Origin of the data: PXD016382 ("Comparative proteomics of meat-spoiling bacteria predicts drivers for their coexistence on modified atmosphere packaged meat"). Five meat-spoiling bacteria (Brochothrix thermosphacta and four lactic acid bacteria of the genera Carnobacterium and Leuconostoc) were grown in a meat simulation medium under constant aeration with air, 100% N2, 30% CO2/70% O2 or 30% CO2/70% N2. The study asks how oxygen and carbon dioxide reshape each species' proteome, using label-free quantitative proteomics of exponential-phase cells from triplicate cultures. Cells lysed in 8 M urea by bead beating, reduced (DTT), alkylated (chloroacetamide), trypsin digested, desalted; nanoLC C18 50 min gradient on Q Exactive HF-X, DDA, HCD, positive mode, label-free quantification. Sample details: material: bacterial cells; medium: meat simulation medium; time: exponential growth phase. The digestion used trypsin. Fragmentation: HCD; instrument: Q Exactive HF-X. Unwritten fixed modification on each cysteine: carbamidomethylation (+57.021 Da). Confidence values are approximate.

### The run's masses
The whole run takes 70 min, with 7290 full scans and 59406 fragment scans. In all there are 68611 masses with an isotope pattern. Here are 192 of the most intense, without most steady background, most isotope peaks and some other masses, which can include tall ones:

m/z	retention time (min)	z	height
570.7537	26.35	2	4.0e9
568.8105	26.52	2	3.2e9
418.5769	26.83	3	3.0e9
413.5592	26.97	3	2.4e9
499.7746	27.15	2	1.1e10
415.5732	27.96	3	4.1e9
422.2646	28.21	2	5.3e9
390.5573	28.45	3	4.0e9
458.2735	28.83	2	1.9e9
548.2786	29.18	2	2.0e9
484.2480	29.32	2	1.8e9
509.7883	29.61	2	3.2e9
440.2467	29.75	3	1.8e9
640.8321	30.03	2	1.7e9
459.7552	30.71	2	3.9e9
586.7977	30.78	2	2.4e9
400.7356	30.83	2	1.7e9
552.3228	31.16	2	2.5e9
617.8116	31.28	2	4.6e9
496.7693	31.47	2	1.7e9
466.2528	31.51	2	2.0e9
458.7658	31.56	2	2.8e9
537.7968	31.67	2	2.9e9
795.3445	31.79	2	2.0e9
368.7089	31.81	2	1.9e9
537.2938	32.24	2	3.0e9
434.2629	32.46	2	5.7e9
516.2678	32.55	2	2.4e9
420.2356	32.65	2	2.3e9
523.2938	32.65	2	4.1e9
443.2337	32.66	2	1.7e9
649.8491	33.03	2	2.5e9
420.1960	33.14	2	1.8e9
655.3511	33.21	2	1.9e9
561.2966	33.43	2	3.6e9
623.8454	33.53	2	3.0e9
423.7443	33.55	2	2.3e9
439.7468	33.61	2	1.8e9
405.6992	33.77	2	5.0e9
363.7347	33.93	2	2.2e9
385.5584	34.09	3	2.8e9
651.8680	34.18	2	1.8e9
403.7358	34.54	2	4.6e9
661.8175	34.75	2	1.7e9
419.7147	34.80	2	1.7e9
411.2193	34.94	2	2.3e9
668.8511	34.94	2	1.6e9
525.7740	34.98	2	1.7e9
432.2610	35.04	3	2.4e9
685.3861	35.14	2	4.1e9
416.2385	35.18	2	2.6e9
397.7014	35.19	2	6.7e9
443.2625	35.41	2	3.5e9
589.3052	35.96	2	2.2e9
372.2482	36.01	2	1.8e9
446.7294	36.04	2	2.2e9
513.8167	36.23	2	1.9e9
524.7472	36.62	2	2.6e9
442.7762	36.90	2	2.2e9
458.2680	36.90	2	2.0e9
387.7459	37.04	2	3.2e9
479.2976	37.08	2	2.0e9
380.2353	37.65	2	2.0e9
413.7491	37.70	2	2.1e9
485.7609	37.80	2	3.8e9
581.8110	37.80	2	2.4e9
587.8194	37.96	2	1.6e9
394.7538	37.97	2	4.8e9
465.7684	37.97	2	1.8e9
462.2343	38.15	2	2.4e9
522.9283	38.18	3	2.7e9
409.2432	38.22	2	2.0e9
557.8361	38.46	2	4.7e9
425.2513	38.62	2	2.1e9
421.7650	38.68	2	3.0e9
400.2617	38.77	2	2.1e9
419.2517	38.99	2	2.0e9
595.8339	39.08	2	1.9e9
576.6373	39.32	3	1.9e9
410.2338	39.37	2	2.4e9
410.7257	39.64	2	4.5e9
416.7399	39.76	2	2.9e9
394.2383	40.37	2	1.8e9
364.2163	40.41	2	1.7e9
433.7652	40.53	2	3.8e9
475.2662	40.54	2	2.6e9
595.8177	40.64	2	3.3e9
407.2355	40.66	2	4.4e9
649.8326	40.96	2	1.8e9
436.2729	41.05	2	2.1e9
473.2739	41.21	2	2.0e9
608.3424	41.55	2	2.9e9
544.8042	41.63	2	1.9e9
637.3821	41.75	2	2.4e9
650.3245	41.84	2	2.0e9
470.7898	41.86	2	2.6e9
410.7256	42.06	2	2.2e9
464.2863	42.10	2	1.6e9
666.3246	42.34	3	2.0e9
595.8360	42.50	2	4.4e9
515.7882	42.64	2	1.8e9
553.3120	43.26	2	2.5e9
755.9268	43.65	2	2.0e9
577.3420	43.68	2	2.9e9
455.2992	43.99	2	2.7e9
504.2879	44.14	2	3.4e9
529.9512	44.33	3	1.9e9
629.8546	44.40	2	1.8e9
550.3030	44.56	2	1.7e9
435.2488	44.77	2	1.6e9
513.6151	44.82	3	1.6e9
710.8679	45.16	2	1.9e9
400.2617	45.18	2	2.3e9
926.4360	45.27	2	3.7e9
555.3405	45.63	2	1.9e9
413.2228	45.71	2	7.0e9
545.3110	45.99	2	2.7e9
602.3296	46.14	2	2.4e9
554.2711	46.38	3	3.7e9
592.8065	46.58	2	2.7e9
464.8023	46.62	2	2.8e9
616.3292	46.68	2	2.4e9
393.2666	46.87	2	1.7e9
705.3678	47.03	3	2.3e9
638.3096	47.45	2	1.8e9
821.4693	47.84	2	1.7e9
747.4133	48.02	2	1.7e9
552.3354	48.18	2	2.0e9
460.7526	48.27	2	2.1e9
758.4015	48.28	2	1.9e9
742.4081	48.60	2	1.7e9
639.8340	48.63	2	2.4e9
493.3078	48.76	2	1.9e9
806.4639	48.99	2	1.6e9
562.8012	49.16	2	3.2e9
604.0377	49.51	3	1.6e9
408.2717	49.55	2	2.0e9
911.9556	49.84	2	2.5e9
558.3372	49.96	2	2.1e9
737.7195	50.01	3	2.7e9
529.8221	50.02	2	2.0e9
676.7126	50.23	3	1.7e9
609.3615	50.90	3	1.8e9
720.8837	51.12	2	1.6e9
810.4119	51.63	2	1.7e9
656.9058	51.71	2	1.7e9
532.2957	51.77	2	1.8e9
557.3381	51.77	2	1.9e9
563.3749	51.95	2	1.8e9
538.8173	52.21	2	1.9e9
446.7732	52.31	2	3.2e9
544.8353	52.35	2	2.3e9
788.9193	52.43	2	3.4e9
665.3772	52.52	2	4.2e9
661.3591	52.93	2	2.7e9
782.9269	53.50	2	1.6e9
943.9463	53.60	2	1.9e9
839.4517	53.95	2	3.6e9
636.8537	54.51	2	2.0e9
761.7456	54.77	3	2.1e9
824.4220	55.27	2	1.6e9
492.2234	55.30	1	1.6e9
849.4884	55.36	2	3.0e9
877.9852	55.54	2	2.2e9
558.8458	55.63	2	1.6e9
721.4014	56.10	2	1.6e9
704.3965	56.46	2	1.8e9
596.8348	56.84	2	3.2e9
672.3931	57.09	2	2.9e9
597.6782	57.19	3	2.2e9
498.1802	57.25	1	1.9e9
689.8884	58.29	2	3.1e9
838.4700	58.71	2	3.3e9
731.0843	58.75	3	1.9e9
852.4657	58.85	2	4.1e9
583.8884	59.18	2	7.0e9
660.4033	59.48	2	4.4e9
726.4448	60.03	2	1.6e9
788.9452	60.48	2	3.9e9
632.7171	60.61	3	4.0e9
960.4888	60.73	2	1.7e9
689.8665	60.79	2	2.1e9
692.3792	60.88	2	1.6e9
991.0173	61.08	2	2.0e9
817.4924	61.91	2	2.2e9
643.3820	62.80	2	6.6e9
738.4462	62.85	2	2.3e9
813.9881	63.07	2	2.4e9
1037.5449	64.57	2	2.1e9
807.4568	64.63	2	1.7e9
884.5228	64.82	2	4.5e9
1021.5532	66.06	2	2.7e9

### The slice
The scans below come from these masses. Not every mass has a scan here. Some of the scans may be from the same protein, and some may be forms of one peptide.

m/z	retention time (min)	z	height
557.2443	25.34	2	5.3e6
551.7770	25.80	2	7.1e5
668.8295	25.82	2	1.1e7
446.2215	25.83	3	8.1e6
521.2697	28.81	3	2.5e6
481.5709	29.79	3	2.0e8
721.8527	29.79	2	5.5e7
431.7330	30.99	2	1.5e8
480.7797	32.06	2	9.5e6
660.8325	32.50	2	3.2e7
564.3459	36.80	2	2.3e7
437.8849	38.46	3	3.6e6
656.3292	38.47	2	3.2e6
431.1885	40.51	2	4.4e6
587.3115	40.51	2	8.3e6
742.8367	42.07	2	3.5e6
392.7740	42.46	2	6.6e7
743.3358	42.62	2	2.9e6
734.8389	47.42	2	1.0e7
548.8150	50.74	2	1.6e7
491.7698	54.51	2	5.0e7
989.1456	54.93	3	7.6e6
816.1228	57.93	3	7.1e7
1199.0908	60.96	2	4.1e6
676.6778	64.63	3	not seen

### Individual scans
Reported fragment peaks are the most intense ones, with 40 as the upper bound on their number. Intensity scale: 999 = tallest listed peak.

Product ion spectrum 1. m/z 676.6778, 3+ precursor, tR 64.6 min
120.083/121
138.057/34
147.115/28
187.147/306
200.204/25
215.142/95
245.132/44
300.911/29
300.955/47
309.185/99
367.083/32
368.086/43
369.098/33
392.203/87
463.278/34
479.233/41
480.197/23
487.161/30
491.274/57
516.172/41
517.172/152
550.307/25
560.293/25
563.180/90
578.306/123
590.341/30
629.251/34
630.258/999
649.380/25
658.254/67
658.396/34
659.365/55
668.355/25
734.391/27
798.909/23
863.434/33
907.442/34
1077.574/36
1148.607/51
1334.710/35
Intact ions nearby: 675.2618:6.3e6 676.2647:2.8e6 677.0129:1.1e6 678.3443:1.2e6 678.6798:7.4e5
Fragment ions: 187.147 a(2), 120.083 imm. F, 215.142 b(2), 1148.607 y(10), 1077.574 y(9), 907.442 y(15)++, 863.434 y(7), 147.115 y(1), 734.391 y(6), 480.197 internal AM(ox)NF
Peptide call: TLAM(ox)NFWATIEHSLSYK - 0.90
Source protein: GTP diphosphokinase (relP, A0A1D2LK92)

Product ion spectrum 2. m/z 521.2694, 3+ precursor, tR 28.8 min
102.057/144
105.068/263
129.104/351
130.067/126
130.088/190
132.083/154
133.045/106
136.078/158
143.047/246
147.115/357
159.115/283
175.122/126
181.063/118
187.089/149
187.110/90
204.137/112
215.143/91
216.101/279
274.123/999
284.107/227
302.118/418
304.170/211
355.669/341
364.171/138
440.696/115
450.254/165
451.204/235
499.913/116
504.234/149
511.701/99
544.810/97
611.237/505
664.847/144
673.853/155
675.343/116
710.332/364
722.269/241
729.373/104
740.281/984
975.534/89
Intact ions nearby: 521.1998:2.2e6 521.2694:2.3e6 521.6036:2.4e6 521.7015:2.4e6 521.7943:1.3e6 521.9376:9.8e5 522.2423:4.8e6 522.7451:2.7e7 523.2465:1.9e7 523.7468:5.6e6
Fragment ions: 147.115 y(1), 216.101 b(2), 130.088 y(1)-NH3, 673.853 y(11)++, 664.847 y(11)-H2O++, 130.067 y(2)-NH3++, 729.373 y(12)-NH3++, 544.810 y(9)++
Peptide call: SQEELDQQSKLEK - 0.90
Source protein: Demethylmenaquinone methyltransferase (menG, A0A1D2JWW0)

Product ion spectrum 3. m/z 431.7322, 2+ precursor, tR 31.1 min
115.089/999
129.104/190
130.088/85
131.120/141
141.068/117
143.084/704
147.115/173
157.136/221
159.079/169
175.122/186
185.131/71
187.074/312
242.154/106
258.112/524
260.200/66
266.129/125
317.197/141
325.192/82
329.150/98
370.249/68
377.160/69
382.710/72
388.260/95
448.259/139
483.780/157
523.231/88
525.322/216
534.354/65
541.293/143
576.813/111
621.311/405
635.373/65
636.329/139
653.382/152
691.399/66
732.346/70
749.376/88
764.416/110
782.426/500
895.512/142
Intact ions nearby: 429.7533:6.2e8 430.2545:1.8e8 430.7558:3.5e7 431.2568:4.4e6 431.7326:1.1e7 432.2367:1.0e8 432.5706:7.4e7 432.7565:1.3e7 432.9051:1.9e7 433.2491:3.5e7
Fragment ions: 621.311 y(5), 175.122 y(1), 242.154 b(2), 732.346 y(6)-NH3
Peptide call: LQSVMER - 0.70
Source protein: Probable transcriptional regulatory protein BTBSAS_20171 (BTBSAS_20171, A0A2X0RQ60), if the peptide is right

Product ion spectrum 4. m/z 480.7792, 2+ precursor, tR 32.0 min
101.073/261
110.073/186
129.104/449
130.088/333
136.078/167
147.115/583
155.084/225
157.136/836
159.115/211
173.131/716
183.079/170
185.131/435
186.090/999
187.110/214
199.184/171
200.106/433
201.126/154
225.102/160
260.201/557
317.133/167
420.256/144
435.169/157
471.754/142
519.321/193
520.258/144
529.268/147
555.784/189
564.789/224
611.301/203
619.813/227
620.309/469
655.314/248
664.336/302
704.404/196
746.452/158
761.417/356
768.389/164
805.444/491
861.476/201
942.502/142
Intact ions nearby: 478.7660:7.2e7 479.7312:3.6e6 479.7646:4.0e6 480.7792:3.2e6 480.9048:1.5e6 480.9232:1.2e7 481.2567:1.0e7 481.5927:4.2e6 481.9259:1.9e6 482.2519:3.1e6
Fragment ions: 147.115 y(1), 130.088 y(1)-NH3, 187.110 a(2), 861.476 y(8), 519.321 y(5), 746.452 y(7)
Peptide call: VDNLVATTK - 0.90
Source protein: Serine/threonine protein phosphatase (CNY62_08345, A0A291KH48)

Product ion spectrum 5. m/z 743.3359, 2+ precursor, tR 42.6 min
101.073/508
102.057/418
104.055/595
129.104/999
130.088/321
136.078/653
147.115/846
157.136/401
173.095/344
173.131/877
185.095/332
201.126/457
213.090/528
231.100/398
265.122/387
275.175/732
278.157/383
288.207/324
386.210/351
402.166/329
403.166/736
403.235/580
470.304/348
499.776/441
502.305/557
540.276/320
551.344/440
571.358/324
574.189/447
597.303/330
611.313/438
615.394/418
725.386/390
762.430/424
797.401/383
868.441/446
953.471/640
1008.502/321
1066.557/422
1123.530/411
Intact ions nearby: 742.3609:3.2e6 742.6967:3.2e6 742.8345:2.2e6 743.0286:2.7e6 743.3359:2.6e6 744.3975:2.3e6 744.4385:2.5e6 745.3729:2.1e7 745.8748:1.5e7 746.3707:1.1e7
Fragment ions: 129.104 y(1)-H2O, 147.115 y(1), 275.175 y(3), 104.055 imm. M, 403.235 y(4), 502.305 y(5), 213.090 b(2)-H2O, 101.073 imm. Q, 201.126 y(2)-NH3, 574.189 b(5)-H2O, 762.430 y(7), 102.057 a(1), 615.394 y(6), 1123.530 y(10), 231.100 b(2), 386.210 y(4)-NH3, 130.088 y(1)-NH3, 1008.502 y(9)
Peptide call: ETMDDMM(ox)IVQGAK picked at isotope +1 - 0.95
Source protein: Demethylmenaquinone methyltransferase (menG, A0A1D2JWW0)

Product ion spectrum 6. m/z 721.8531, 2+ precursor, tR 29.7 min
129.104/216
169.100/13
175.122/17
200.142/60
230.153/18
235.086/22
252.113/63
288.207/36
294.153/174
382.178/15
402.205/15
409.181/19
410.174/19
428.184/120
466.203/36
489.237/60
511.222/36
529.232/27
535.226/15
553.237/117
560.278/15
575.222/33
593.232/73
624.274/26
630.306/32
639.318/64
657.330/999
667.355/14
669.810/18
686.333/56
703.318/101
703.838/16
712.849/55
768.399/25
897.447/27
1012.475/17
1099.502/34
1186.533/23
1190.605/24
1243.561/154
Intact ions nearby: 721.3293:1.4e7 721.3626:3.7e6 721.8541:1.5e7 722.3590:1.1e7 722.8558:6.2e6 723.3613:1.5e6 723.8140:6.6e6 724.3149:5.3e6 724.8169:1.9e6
Fragment ions: 1243.561 y(11), 200.142 b(2), 686.333 y(12)++, 712.849 precursor-H2O++, 288.207 y(2), 1099.502 y(9), 897.447 y(7), 529.232 b(6)-NH3, 768.399 y(6), 1186.533 y(10), 175.122 y(1), 1012.475 y(8), 667.355 y(5)
Peptide call: AKGSSDETYSELR - 0.99
Source protein: Probable transcriptional regulatory protein BTBSAS_20171 (BTBSAS_20171, A0A2X0RQ60)

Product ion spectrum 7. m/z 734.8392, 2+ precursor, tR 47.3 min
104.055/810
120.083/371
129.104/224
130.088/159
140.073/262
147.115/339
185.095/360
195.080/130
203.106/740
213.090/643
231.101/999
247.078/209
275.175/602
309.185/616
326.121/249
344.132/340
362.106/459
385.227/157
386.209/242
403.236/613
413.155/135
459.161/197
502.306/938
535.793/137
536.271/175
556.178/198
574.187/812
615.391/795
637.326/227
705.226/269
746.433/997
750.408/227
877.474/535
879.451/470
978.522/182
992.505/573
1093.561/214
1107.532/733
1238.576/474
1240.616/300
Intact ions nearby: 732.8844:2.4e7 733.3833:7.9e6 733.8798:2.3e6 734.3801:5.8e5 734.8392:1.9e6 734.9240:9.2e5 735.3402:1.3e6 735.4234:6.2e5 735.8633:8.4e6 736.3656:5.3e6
Fragment ions: 231.101 b(2), 746.433 y(7), 502.306 y(5), 574.187 b(5)-H2O, 104.055 imm. M, 615.391 y(6), 203.106 a(2), 1107.532 y(10), 213.090 b(2)-H2O, 403.236 y(4), 275.175 y(3), 992.505 y(9), 877.474 y(8), 1238.576 y(11), 362.106 internal MDD, 344.132 b(3)-H2O, 147.115 y(1), 705.226 b(6)-H2O, 386.209 y(4)-NH3, 129.104 y(1)-H2O, 247.078 internal MD, 459.161 b(4)-H2O, 130.088 y(1)-NH3, 385.227 y(4)-H2O
Peptide call: ETMDDMMIVQGAK - 0.99
Source protein: Demethylmenaquinone methyltransferase (menG, A0A1D2JWW0)

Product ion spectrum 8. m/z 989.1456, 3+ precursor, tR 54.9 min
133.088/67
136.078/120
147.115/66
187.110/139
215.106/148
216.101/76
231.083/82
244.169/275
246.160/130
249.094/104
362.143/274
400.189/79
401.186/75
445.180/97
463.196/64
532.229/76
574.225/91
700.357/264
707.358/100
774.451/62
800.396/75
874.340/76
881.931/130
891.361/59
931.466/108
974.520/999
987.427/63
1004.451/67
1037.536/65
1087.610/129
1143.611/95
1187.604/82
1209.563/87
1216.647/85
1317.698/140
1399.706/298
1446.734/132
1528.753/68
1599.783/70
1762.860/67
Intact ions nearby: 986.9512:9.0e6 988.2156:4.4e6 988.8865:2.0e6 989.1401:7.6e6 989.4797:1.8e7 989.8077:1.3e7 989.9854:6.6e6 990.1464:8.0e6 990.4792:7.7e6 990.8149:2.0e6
Fragment ions: 1399.706 y(12), 362.143 b(3), 700.357 y(12)++, 215.106 b(2), 187.110 a(2), 881.931 y(15)++, 136.078 imm. Y, 931.466 y(16)++, 249.094 internal M(ox)T, 445.180 b(4)-H2O, 574.225 b(5)-H2O, 1187.604 y(21)++, 231.083 internal M(ox)T-H2O, 400.189 internal GDQV, 874.340 b(8)-H2O, 800.396 y(14)++, 1599.783 y(14), 1528.753 y(13), 1762.860 y(15), 147.115 y(1), 1037.536 y(18)++, 463.196 b(4), 774.451 y(7)
Peptide call: DVM(ox)TEGDQVIVYAEPEDFHSVQEALK - 0.90
Source protein: Probable transcriptional regulatory protein BTBSAS_20171 (BTBSAS_20171, A0A2X0RQ60)

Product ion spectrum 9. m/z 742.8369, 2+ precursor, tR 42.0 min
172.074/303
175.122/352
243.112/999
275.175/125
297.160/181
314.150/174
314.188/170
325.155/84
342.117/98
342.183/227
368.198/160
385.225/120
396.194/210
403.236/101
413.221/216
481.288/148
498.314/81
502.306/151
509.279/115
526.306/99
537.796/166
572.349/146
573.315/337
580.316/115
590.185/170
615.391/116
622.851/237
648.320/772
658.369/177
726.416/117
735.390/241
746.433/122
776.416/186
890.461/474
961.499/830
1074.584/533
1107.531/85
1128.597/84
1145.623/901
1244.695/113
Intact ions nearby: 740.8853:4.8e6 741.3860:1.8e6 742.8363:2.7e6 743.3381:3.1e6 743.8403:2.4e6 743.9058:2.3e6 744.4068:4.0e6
Relative to scan 7, this peptide measures about 16.00 Da heavier. Recurring here: scan 7's y(3), y(4), y(5), y(6), y(7) and y(10).
Fragment ions: 590.185 b(5)-H2O, 502.306 y(5), 275.175 y(3), 746.433 y(7), 385.225 y(4)-H2O, 615.391 y(6), 403.236 y(4), 1107.531 y(10)
Peptide call: ETM(ox)DDMMIVQGAK - 0.90
Source protein: Demethylmenaquinone methyltransferase (menG, A0A1D2JWW0)

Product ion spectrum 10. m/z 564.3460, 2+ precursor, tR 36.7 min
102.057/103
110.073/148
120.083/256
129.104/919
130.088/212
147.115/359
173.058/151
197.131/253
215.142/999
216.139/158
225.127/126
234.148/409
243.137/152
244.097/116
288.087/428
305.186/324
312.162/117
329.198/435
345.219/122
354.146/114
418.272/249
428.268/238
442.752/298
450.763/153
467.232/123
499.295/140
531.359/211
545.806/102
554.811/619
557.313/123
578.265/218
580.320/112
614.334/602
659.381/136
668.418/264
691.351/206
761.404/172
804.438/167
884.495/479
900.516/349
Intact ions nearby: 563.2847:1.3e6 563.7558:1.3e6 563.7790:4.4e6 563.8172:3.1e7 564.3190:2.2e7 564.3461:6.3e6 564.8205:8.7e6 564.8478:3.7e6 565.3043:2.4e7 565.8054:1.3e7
Fragment ions: 147.115 y(1), 900.516 y(8), 130.088 y(1)-NH3, 450.763 y(8)++
Peptide call: VKPIESIVDK - 0.60
Source protein: GTP diphosphokinase (relP, A0A1D2LK92), if the peptide is right

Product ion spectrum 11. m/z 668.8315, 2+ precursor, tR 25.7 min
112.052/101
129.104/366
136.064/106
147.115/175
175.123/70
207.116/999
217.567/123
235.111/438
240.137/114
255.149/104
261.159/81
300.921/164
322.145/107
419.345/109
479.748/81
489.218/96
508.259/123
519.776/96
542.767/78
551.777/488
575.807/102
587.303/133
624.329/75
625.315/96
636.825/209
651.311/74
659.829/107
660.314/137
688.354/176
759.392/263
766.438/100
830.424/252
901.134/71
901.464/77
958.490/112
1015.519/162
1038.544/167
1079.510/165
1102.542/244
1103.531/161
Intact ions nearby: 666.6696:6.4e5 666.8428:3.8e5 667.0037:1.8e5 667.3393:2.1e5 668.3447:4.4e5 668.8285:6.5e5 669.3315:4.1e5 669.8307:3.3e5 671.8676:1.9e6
Fragment ions: 207.116 a(2), 551.777 y(12)++, 235.111 b(2), 129.104 y(1)-H2O, 759.392 y(7), 830.424 y(8), 1102.542 y(12), 636.825 precursor-CH4SO++, 688.354 y(6), 147.115 y(1), 1038.544 y(12)-CH4SO, 1015.519 y(11), 660.314 precursor-NH3++, 587.303 y(5), 508.259 y(11)++, 958.490 y(10), 322.145 b(3), 659.829 precursor-H2O++, 489.218 b(6)-H2O, 625.315 y(13)++, 519.776 y(12)-CH4SO++, 479.748 y(10)++, 542.767 y(12)-H2O++, 901.464 y(9)
Peptide call: SFSGGAAATHM(ox)GVK - 0.99
Source protein: Demethylmenaquinone methyltransferase (menG, A0A1D2JWW0)

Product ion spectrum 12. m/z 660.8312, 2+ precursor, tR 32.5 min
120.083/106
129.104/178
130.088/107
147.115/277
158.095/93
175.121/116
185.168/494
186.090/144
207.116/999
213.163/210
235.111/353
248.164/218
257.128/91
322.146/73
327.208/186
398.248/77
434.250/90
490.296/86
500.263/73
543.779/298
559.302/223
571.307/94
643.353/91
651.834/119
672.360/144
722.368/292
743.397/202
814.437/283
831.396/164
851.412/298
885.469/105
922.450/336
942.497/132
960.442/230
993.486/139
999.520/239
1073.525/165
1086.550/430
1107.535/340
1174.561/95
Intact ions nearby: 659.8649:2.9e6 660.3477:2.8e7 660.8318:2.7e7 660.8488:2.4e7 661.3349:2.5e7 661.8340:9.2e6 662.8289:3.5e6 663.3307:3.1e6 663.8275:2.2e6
Relative to scan 11, this peptide measures about 16.00 Da lighter. Recurring here: that scan's b(2), b(3) and y(1). Shifted by that mass: that scan's y(5) to 571.307, y(6) to 672.360, y(7) to 743.397, y(8) to 814.437, y(9) to 885.469.
Fragment ions: 207.116 a(2), 1086.550 y(12), 235.111 b(2), 543.779 y(12)++, 814.437 y(8), 147.115 y(1), 999.520 y(11), 743.397 y(7), 129.104 y(1)-H2O, 672.360 y(6), 186.090 internal GGA, 942.497 y(10), 130.088 y(1)-NH3, 120.083 imm. F, 885.469 y(9), 571.307 y(5), 257.128 internal GGAA, 434.250 y(4), 322.146 b(3), 500.263 y(11)++
Peptide call: SFSGGAAATHMGVK - 0.99
Source protein: Demethylmenaquinone methyltransferase (menG, A0A1D2JWW0)
Probably co-isolated: TRDLTEDELTK, charge 2, m/z 660.84; its peaks: 248.164 y(2), 490.296 y(4), 831.396 b(7), 960.442 b(8), 1073.525 b(9)

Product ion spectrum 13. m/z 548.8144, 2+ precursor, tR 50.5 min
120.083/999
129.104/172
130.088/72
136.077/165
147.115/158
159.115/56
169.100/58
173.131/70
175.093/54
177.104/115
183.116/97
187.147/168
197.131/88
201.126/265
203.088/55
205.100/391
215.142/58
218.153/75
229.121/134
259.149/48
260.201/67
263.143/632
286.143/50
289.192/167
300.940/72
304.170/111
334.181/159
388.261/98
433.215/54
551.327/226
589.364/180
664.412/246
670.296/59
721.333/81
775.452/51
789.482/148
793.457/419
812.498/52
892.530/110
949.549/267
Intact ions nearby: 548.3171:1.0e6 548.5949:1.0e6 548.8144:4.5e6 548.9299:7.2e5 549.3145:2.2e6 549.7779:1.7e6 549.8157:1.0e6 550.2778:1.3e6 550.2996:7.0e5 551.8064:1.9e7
Fragment ions: 120.083 imm. F, 263.143 internal YV, 793.457 y(7), 205.100 b(2), 949.549 y(9), 201.126 y(2)-NH3, 664.412 y(6), 551.327 y(5), 129.104 y(1)-H2O, 289.192 y(3), 136.077 imm. Y, 334.181 internal YVA, 147.115 y(1), 229.121 internal VE, 177.104 a(2), 304.170 b(3), 892.530 y(8), 388.261 y(4), 218.153 y(2), 130.088 y(1)-NH3, 433.215 b(4), 775.452 y(7)-H2O, 286.143 internal GVE
Peptide call: FGVEIYVAAK - 0.99
Source protein: Probable transcriptional regulatory protein BTBSAS_20171 (BTBSAS_20171, A0A2X0RQ60)

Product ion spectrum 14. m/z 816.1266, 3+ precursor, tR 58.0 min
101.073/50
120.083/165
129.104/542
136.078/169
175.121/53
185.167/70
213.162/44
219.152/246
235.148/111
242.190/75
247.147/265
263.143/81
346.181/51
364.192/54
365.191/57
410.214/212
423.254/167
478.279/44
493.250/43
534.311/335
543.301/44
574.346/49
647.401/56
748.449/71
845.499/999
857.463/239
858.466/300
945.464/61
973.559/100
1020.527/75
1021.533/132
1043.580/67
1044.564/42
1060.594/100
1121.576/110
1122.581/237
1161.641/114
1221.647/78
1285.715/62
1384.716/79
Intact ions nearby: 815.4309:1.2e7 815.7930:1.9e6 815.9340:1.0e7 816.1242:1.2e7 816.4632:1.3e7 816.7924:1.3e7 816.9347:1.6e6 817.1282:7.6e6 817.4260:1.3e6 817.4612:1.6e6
Fragment ions: 845.499 y(7), 534.311 y(4), 136.078 imm. Y, 423.254 y(7)++, 120.083 imm. F, 1161.641 y(10), 235.148 internal VY-CO, 973.559 y(8), 1060.594 y(9), 263.143 internal VY, 242.190 internal LK, 748.449 y(6), 185.167 a(2), 1043.580 b(10), 1285.715 b(12), 647.401 y(5), 175.121 y(1), 101.073 imm. Q, 213.162 b(2), 478.279 y(8)-H2O++, 543.301 internal PGGLFA
Peptide call: VLKPGGLFACLETSQPTLPVYR - 0.90
Source protein: Demethylmenaquinone methyltransferase (menG, A0A1D2JWW0)
Probably co-isolated: FVYVTYPADWLQK, charge 2, m/z 815.43; its peaks: 247.147 b(2), 410.214 b(3), 574.346 y(4), 857.463 y(7), 1020.527 y(8), 1121.576 y(9)

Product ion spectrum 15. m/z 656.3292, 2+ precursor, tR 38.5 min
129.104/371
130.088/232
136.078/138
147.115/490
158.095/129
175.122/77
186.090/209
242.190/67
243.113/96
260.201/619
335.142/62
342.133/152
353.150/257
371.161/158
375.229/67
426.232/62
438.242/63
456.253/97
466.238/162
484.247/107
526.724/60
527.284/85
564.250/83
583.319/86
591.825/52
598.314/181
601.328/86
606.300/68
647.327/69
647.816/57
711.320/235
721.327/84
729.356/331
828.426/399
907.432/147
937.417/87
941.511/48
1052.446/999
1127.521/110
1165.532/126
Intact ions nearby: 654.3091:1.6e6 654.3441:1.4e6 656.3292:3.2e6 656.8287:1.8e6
Fragment ions: 1052.446 b(8), 260.201 y(2), 147.115 y(1), 129.104 y(1)-H2O, 711.320 b(5), 130.088 y(1)-NH3, 342.133 internal PED, 136.078 imm. Y, 1165.532 b(9), 937.417 b(7), 583.319 y(5)-H2O, 601.328 y(5), 564.250 b(4), 242.190 y(2)-H2O, 375.229 y(3), 526.724 b(8)++, 647.816 precursor-NH3++
Peptide call: YRDEFPEDIK - 0.90
Source protein: GTP diphosphokinase (relP, A0A1D2LK92)
Probably co-isolated: NAGYSVDGAMAEK, charge 2, m/z 656.80; its peaks: 186.090 b(2), 243.113 b(3), 606.300 y(6), 721.327 y(7), 907.432 y(9), 1127.521 y(11)

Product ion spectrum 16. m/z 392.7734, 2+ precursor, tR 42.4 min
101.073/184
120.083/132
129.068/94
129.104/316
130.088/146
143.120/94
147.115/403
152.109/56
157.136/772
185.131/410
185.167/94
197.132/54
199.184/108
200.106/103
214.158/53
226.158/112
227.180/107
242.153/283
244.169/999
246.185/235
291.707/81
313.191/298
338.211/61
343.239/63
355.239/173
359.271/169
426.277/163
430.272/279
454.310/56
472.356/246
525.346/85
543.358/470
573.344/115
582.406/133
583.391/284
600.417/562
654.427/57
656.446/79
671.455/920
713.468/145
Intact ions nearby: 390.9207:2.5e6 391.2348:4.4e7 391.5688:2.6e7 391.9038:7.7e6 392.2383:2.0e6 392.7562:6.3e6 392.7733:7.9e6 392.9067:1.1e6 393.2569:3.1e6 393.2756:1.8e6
Fragment ions: 671.455 y(6), 157.136 a(2), 600.417 y(5), 185.131 b(2), 147.115 y(1), 129.104 y(1)-H2O, 313.191 b(3), 583.391 y(5)-NH3, 472.356 y(4), 246.185 y(2), 101.073 imm. Q, 359.271 y(3), 426.277 b(4), 130.088 y(1)-NH3, 199.184 internal LL-CO, 227.180 internal LL, 200.106 internal AQ, 654.427 y(6)-NH3, 454.310 internal QLLV
Peptide call: LAQLLVK - 0.99
Source protein: Demethylmenaquinone methyltransferase (menG, A0A1D2JWW0)
Probably co-isolated: AGILSVPK, charge 2, m/z 392.76; its peaks: 129.068 b(2), 242.153 b(3), 244.169 y(2), 343.239 y(3), 355.239 b(4), 430.272 y(4), 543.358 y(5), 656.446 y(6), 713.468 y(7)

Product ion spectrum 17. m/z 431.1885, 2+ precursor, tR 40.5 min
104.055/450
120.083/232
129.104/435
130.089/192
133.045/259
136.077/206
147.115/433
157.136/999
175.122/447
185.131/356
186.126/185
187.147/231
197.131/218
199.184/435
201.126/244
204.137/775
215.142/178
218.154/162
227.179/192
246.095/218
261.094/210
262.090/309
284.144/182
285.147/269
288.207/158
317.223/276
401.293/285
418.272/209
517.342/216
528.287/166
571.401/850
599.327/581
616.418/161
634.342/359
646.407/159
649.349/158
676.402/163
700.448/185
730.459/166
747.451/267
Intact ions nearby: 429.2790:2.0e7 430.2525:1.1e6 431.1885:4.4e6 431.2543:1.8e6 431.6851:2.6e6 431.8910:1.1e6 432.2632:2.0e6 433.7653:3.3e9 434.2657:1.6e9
Fragment ions: -
Peptide call: no confident match

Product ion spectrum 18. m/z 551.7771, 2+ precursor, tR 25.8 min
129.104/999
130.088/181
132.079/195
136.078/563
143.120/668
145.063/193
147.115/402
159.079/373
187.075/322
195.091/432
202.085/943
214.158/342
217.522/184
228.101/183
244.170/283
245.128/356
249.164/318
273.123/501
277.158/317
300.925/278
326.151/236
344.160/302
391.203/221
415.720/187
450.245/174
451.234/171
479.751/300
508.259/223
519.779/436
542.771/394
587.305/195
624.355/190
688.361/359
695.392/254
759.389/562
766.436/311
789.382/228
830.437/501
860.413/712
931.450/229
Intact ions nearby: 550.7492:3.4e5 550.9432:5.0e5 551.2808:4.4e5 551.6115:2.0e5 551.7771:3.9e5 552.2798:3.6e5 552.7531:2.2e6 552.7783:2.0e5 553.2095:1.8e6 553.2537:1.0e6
Against scan 11, this peptide measures about 234.11 Da lighter. The two peak together, so the shorter may have broken off the longer in the ion source. Recurring here: that scan's y(1), y(5), y(6), y(7), y(8), y(10)++ and y(11)++.
Fragment ions: 129.104 y(1)-H2O, 202.085 b(3), 759.389 y(7), 830.437 y(8), 273.123 b(4), 519.779 precursor-CH4SO++, 147.115 y(1), 542.771 precursor-H2O++, 688.361 y(6), 245.128 a(4), 766.436 y(8)-CH4SO, 344.160 b(5), 479.751 y(10)++, 695.392 y(7)-CH4SO, 326.151 b(5)-H2O, 508.259 y(11)++, 587.305 y(5), 145.063 b(2), 624.355 y(6)-CH4SO, 415.720 y(8)++, 130.088 y(1)-NH3, 450.245 y(4), 451.234 y(9)++
Peptide call: SGGAAATHM(ox)GVK - 0.99
Source protein: Demethylmenaquinone methyltransferase (menG, A0A1D2JWW0)

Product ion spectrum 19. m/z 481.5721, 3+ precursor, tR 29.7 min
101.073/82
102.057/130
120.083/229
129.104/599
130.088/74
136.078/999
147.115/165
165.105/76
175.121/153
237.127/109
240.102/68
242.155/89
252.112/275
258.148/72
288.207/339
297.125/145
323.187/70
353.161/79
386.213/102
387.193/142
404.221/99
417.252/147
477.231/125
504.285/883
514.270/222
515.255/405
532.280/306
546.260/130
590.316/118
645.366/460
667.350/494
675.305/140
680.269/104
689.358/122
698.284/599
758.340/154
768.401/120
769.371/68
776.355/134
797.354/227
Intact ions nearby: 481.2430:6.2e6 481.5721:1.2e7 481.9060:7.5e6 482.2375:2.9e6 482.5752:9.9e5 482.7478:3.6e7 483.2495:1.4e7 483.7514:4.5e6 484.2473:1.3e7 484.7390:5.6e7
The same neutral mass as scan 6, in a different charge state and at about the same time. Recurring here: that scan's y(1), y(2), y(5) and y(6).
Fragment ions: 136.078 imm. Y, 504.285 y(4), 667.350 y(5), 288.207 y(2), 120.083 b(3)-H2O++, 758.340 b(8)-H2O, 175.121 y(1), 417.252 y(3), 675.305 b(7), 776.355 b(8), 102.057 imm. E, 546.260 b(6), 768.401 y(6)
Peptide call: AKGSSDETYSELR - 0.99
Source protein: Probable transcriptional regulatory protein BTBSAS_20171 (BTBSAS_20171, A0A2X0RQ60)
Probably co-isolated: NHTETDVLQQEK, charge 3, m/z 481.24; its peaks: 147.115 y(1), 252.112 b(2), 353.161 b(3), 404.221 y(3), 532.280 y(4), 645.366 y(5), 698.284 b(6), 797.354 b(7)

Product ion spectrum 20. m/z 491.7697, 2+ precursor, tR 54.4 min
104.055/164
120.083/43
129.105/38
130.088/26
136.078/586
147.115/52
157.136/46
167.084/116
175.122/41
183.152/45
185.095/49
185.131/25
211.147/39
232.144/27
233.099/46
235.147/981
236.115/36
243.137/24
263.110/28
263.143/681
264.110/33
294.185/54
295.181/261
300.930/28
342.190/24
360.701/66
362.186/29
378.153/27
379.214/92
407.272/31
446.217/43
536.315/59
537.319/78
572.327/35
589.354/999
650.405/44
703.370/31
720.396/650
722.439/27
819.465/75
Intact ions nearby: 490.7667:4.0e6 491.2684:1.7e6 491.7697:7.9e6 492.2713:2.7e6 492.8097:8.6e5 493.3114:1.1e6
Fragment ions: 589.354 y(5), 235.147 a(2), 263.143 b(2), 720.396 y(6), 136.078 imm. Y, 295.181 y(5)++, 104.055 imm. M, 379.214 y(3), 819.465 y(7), 360.701 y(6)++, 183.152 internal PL-CO, 120.083 imm. F, 175.122 y(1), 211.147 internal PL, 572.327 y(5)-NH3, 703.370 y(6)-NH3, 362.186 y(3)-NH3, 232.144 y(2), 342.190 internal MPL
Peptide call: YVMPLFGR - 0.99
Source protein: Demethylmenaquinone methyltransferase (menG, A0A1D2JWW0)

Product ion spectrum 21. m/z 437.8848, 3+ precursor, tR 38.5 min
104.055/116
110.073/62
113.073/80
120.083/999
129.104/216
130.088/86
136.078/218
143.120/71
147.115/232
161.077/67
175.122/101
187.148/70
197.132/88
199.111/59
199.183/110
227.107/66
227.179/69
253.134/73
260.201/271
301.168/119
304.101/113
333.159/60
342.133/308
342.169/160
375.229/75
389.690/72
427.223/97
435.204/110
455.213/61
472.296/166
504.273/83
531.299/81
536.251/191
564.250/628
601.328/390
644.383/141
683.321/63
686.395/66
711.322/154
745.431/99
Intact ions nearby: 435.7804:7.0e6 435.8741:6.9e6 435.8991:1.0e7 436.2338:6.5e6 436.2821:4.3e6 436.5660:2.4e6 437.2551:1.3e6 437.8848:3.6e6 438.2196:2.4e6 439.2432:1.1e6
Same neutral mass as scan 15, in a different charge state and at about the same time. The peaks in common include scan 15's b(4), b(5), y(1), y(2), y(3) and y(5).
Fragment ions: 120.083 imm. F, 564.250 b(4), 601.328 y(5), 342.133 internal PED, 260.201 y(2), 147.115 y(1), 136.078 imm. Y, 129.104 y(1)-H2O, 536.251 a(4), 711.322 b(5), 301.168 y(5)++, 435.204 b(3), 130.088 y(1)-NH3, 504.273 y(4), 375.229 y(3), 227.107 internal PE, 683.321 a(5), 199.111 internal PE-CO
Peptide call: YRDEFPEDIK - 0.99
Source protein: GTP diphosphokinase (relP, A0A1D2LK92)

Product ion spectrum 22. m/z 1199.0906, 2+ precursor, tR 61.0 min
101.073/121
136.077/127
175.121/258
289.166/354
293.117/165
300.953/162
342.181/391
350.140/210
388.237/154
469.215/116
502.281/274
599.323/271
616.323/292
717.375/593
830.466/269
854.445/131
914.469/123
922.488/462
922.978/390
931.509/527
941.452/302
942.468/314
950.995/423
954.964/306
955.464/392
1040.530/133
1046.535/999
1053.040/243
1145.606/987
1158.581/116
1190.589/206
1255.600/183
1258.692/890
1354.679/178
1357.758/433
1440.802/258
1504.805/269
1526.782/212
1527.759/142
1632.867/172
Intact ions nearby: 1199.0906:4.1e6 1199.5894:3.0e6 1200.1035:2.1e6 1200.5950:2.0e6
Fragment ions: 1046.535 y(9), 1145.606 y(10), 1258.692 y(11), 717.375 y(6), 931.509 y(8), 922.488 y(17)++, 1357.758 y(12), 950.995 y(18)++, 289.166 y(2), 616.323 y(5), 502.281 y(4), 1504.805 y(13), 830.466 y(7), 1440.802 y(13)-CH4SO, 175.121 y(1), 1053.040 y(20)++, 350.140 b(3), 1190.589 precursor-NH3++, 1632.867 y(15), 293.117 b(2), 388.237 y(3), 136.077 imm. Y
Peptide call: YEGFGPNGAM(ox)VIVDTLTNNVNR - 0.90
Source protein: Probable transcriptional regulatory protein BTBSAS_20171 (BTBSAS_20171, A0A2X0RQ60)

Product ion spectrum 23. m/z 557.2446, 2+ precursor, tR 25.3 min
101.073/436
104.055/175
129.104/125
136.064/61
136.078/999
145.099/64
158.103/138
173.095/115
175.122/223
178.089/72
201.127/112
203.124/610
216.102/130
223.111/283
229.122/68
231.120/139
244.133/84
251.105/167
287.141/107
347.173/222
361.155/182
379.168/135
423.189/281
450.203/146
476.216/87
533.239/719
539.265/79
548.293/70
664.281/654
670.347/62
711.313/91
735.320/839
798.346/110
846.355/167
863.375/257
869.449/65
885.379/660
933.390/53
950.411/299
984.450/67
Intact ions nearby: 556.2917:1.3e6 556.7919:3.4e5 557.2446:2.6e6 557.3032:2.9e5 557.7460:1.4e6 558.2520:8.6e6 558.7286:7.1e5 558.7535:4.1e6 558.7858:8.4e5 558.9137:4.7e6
Fragment ions: 136.078 imm. Y, 735.320 y(7), 533.239 y(5), 664.281 y(6), 101.073 imm. Q, 950.411 y(9), 223.111 a(2), 423.189 y(8)-H2O++, 863.375 y(8), 175.122 y(1), 347.173 y(3), 361.155 b(3)-H2O, 104.055 imm. M, 251.105 b(2), 846.355 y(8)-NH3, 450.203 b(4), 379.168 b(3), 216.102 internal SQ, 287.141 internal SQA, 476.216 y(4), 933.390 y(9)-NH3
Peptide call: YSQAMGEGDR - 0.99
Source protein: Multidrug export protein MepA (CNY62_03685, A0A1D2LN53)

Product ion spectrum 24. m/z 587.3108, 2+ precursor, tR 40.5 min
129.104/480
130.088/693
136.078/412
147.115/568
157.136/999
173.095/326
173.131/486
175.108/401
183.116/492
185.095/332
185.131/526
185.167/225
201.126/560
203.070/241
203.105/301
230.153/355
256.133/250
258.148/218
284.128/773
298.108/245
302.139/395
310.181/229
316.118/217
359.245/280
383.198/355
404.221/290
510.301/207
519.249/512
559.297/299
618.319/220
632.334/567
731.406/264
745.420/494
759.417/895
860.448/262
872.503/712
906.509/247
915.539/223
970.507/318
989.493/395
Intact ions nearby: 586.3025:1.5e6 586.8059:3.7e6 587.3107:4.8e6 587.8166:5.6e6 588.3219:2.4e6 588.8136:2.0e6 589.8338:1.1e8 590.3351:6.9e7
Fragment ions: 157.136 a(2), 130.088 y(1)-NH3, 147.115 y(1), 185.131 b(2), 129.104 y(1)-H2O, 989.493 y(8), 731.406 y(6), 860.448 y(7), 618.319 y(5), 258.148 y(2)-NH3
Peptide call: ALEELEDVQK - 0.99
Source protein: Probable transcriptional regulatory protein BTBSAS_20171 (BTBSAS_20171, A0A2X0RQ60)

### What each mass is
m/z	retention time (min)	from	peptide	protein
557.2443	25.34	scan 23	YSQAMGEGDR	Multidrug export protein MepA (A0A1D2LN53)
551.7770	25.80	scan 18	SGGAAATHM(ox)GVK	menG
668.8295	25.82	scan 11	SFSGGAAATHM(ox)GVK	menG
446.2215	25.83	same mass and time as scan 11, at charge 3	SFSGGAAATHM(ox)GVK	menG
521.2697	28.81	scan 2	SQEELDQQSKLEK	menG
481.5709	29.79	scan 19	AKGSSDETYSELR	Probable transcriptional regulatory protein BTBSAS_20171 (A0A2X0RQ60)
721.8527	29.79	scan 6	AKGSSDETYSELR	Probable transcriptional regulatory protein BTBSAS_20171 (A0A2X0RQ60)
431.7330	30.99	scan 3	LQSVMER (uncertain)	Probable transcriptional regulatory protein BTBSAS_20171 (A0A2X0RQ60), if the peptide is right
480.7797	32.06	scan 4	VDNLVATTK	Serine/threonine protein phosphatase (A0A291KH48)
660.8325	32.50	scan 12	SFSGGAAATHMGVK	menG
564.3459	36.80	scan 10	VKPIESIVDK (uncertain)	relP, if the peptide is right
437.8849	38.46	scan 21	YRDEFPEDIK	relP
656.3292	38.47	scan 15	YRDEFPEDIK	relP
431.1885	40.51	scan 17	no label	-
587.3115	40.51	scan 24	ALEELEDVQK	Probable transcriptional regulatory protein BTBSAS_20171 (A0A2X0RQ60)
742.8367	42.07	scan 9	ETM(ox)DDMMIVQGAK	menG
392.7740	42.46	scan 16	LAQLLVK	menG
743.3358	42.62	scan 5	ETMDDMM(ox)IVQGAK picked at isotope +1	menG
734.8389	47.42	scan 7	ETMDDMMIVQGAK	menG
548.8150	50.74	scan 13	FGVEIYVAAK	Probable transcriptional regulatory protein BTBSAS_20171 (A0A2X0RQ60)
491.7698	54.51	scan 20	YVMPLFGR	menG
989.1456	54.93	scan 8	DVM(ox)TEGDQVIVYAEPEDFHSVQEALK	Probable transcriptional regulatory protein BTBSAS_20171 (A0A2X0RQ60)
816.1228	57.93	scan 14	VLKPGGLFACLETSQPTLPVYR	menG
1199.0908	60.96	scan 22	YEGFGPNGAM(ox)VIVDTLTNNVNR	Probable transcriptional regulatory protein BTBSAS_20171 (A0A2X0RQ60)
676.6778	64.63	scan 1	TLAM(ox)NFWATIEHSLSYK	relP

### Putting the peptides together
- Scans 1, 15 and 21: 2 peptides of GTP diphosphokinase (relP, A0A1D2LK92). These scans cover residues 143-169 of its 216 residues. Scan 10 may belong here too.
- Scans 2, 5, 7, 9, 11, 12, 14, 16, 18 and 20: 7 peptides of Demethylmenaquinone methyltransferase (menG, A0A1D2JWW0). These scans cover residues 2-14, 44-56, 148-169, 178-185, 210-216 and 226-239 of its 241 residues.
- Scans 6, 8, 13, 19, 22 and 24: 5 peptides of Probable transcriptional regulatory protein BTBSAS_20171 (BTBSAS_20171, A0A2X0RQ60). These scans cover residues 26-35, 71-105, 160-185 and 221-230 of its 239 residues. Scan 3 may belong here too.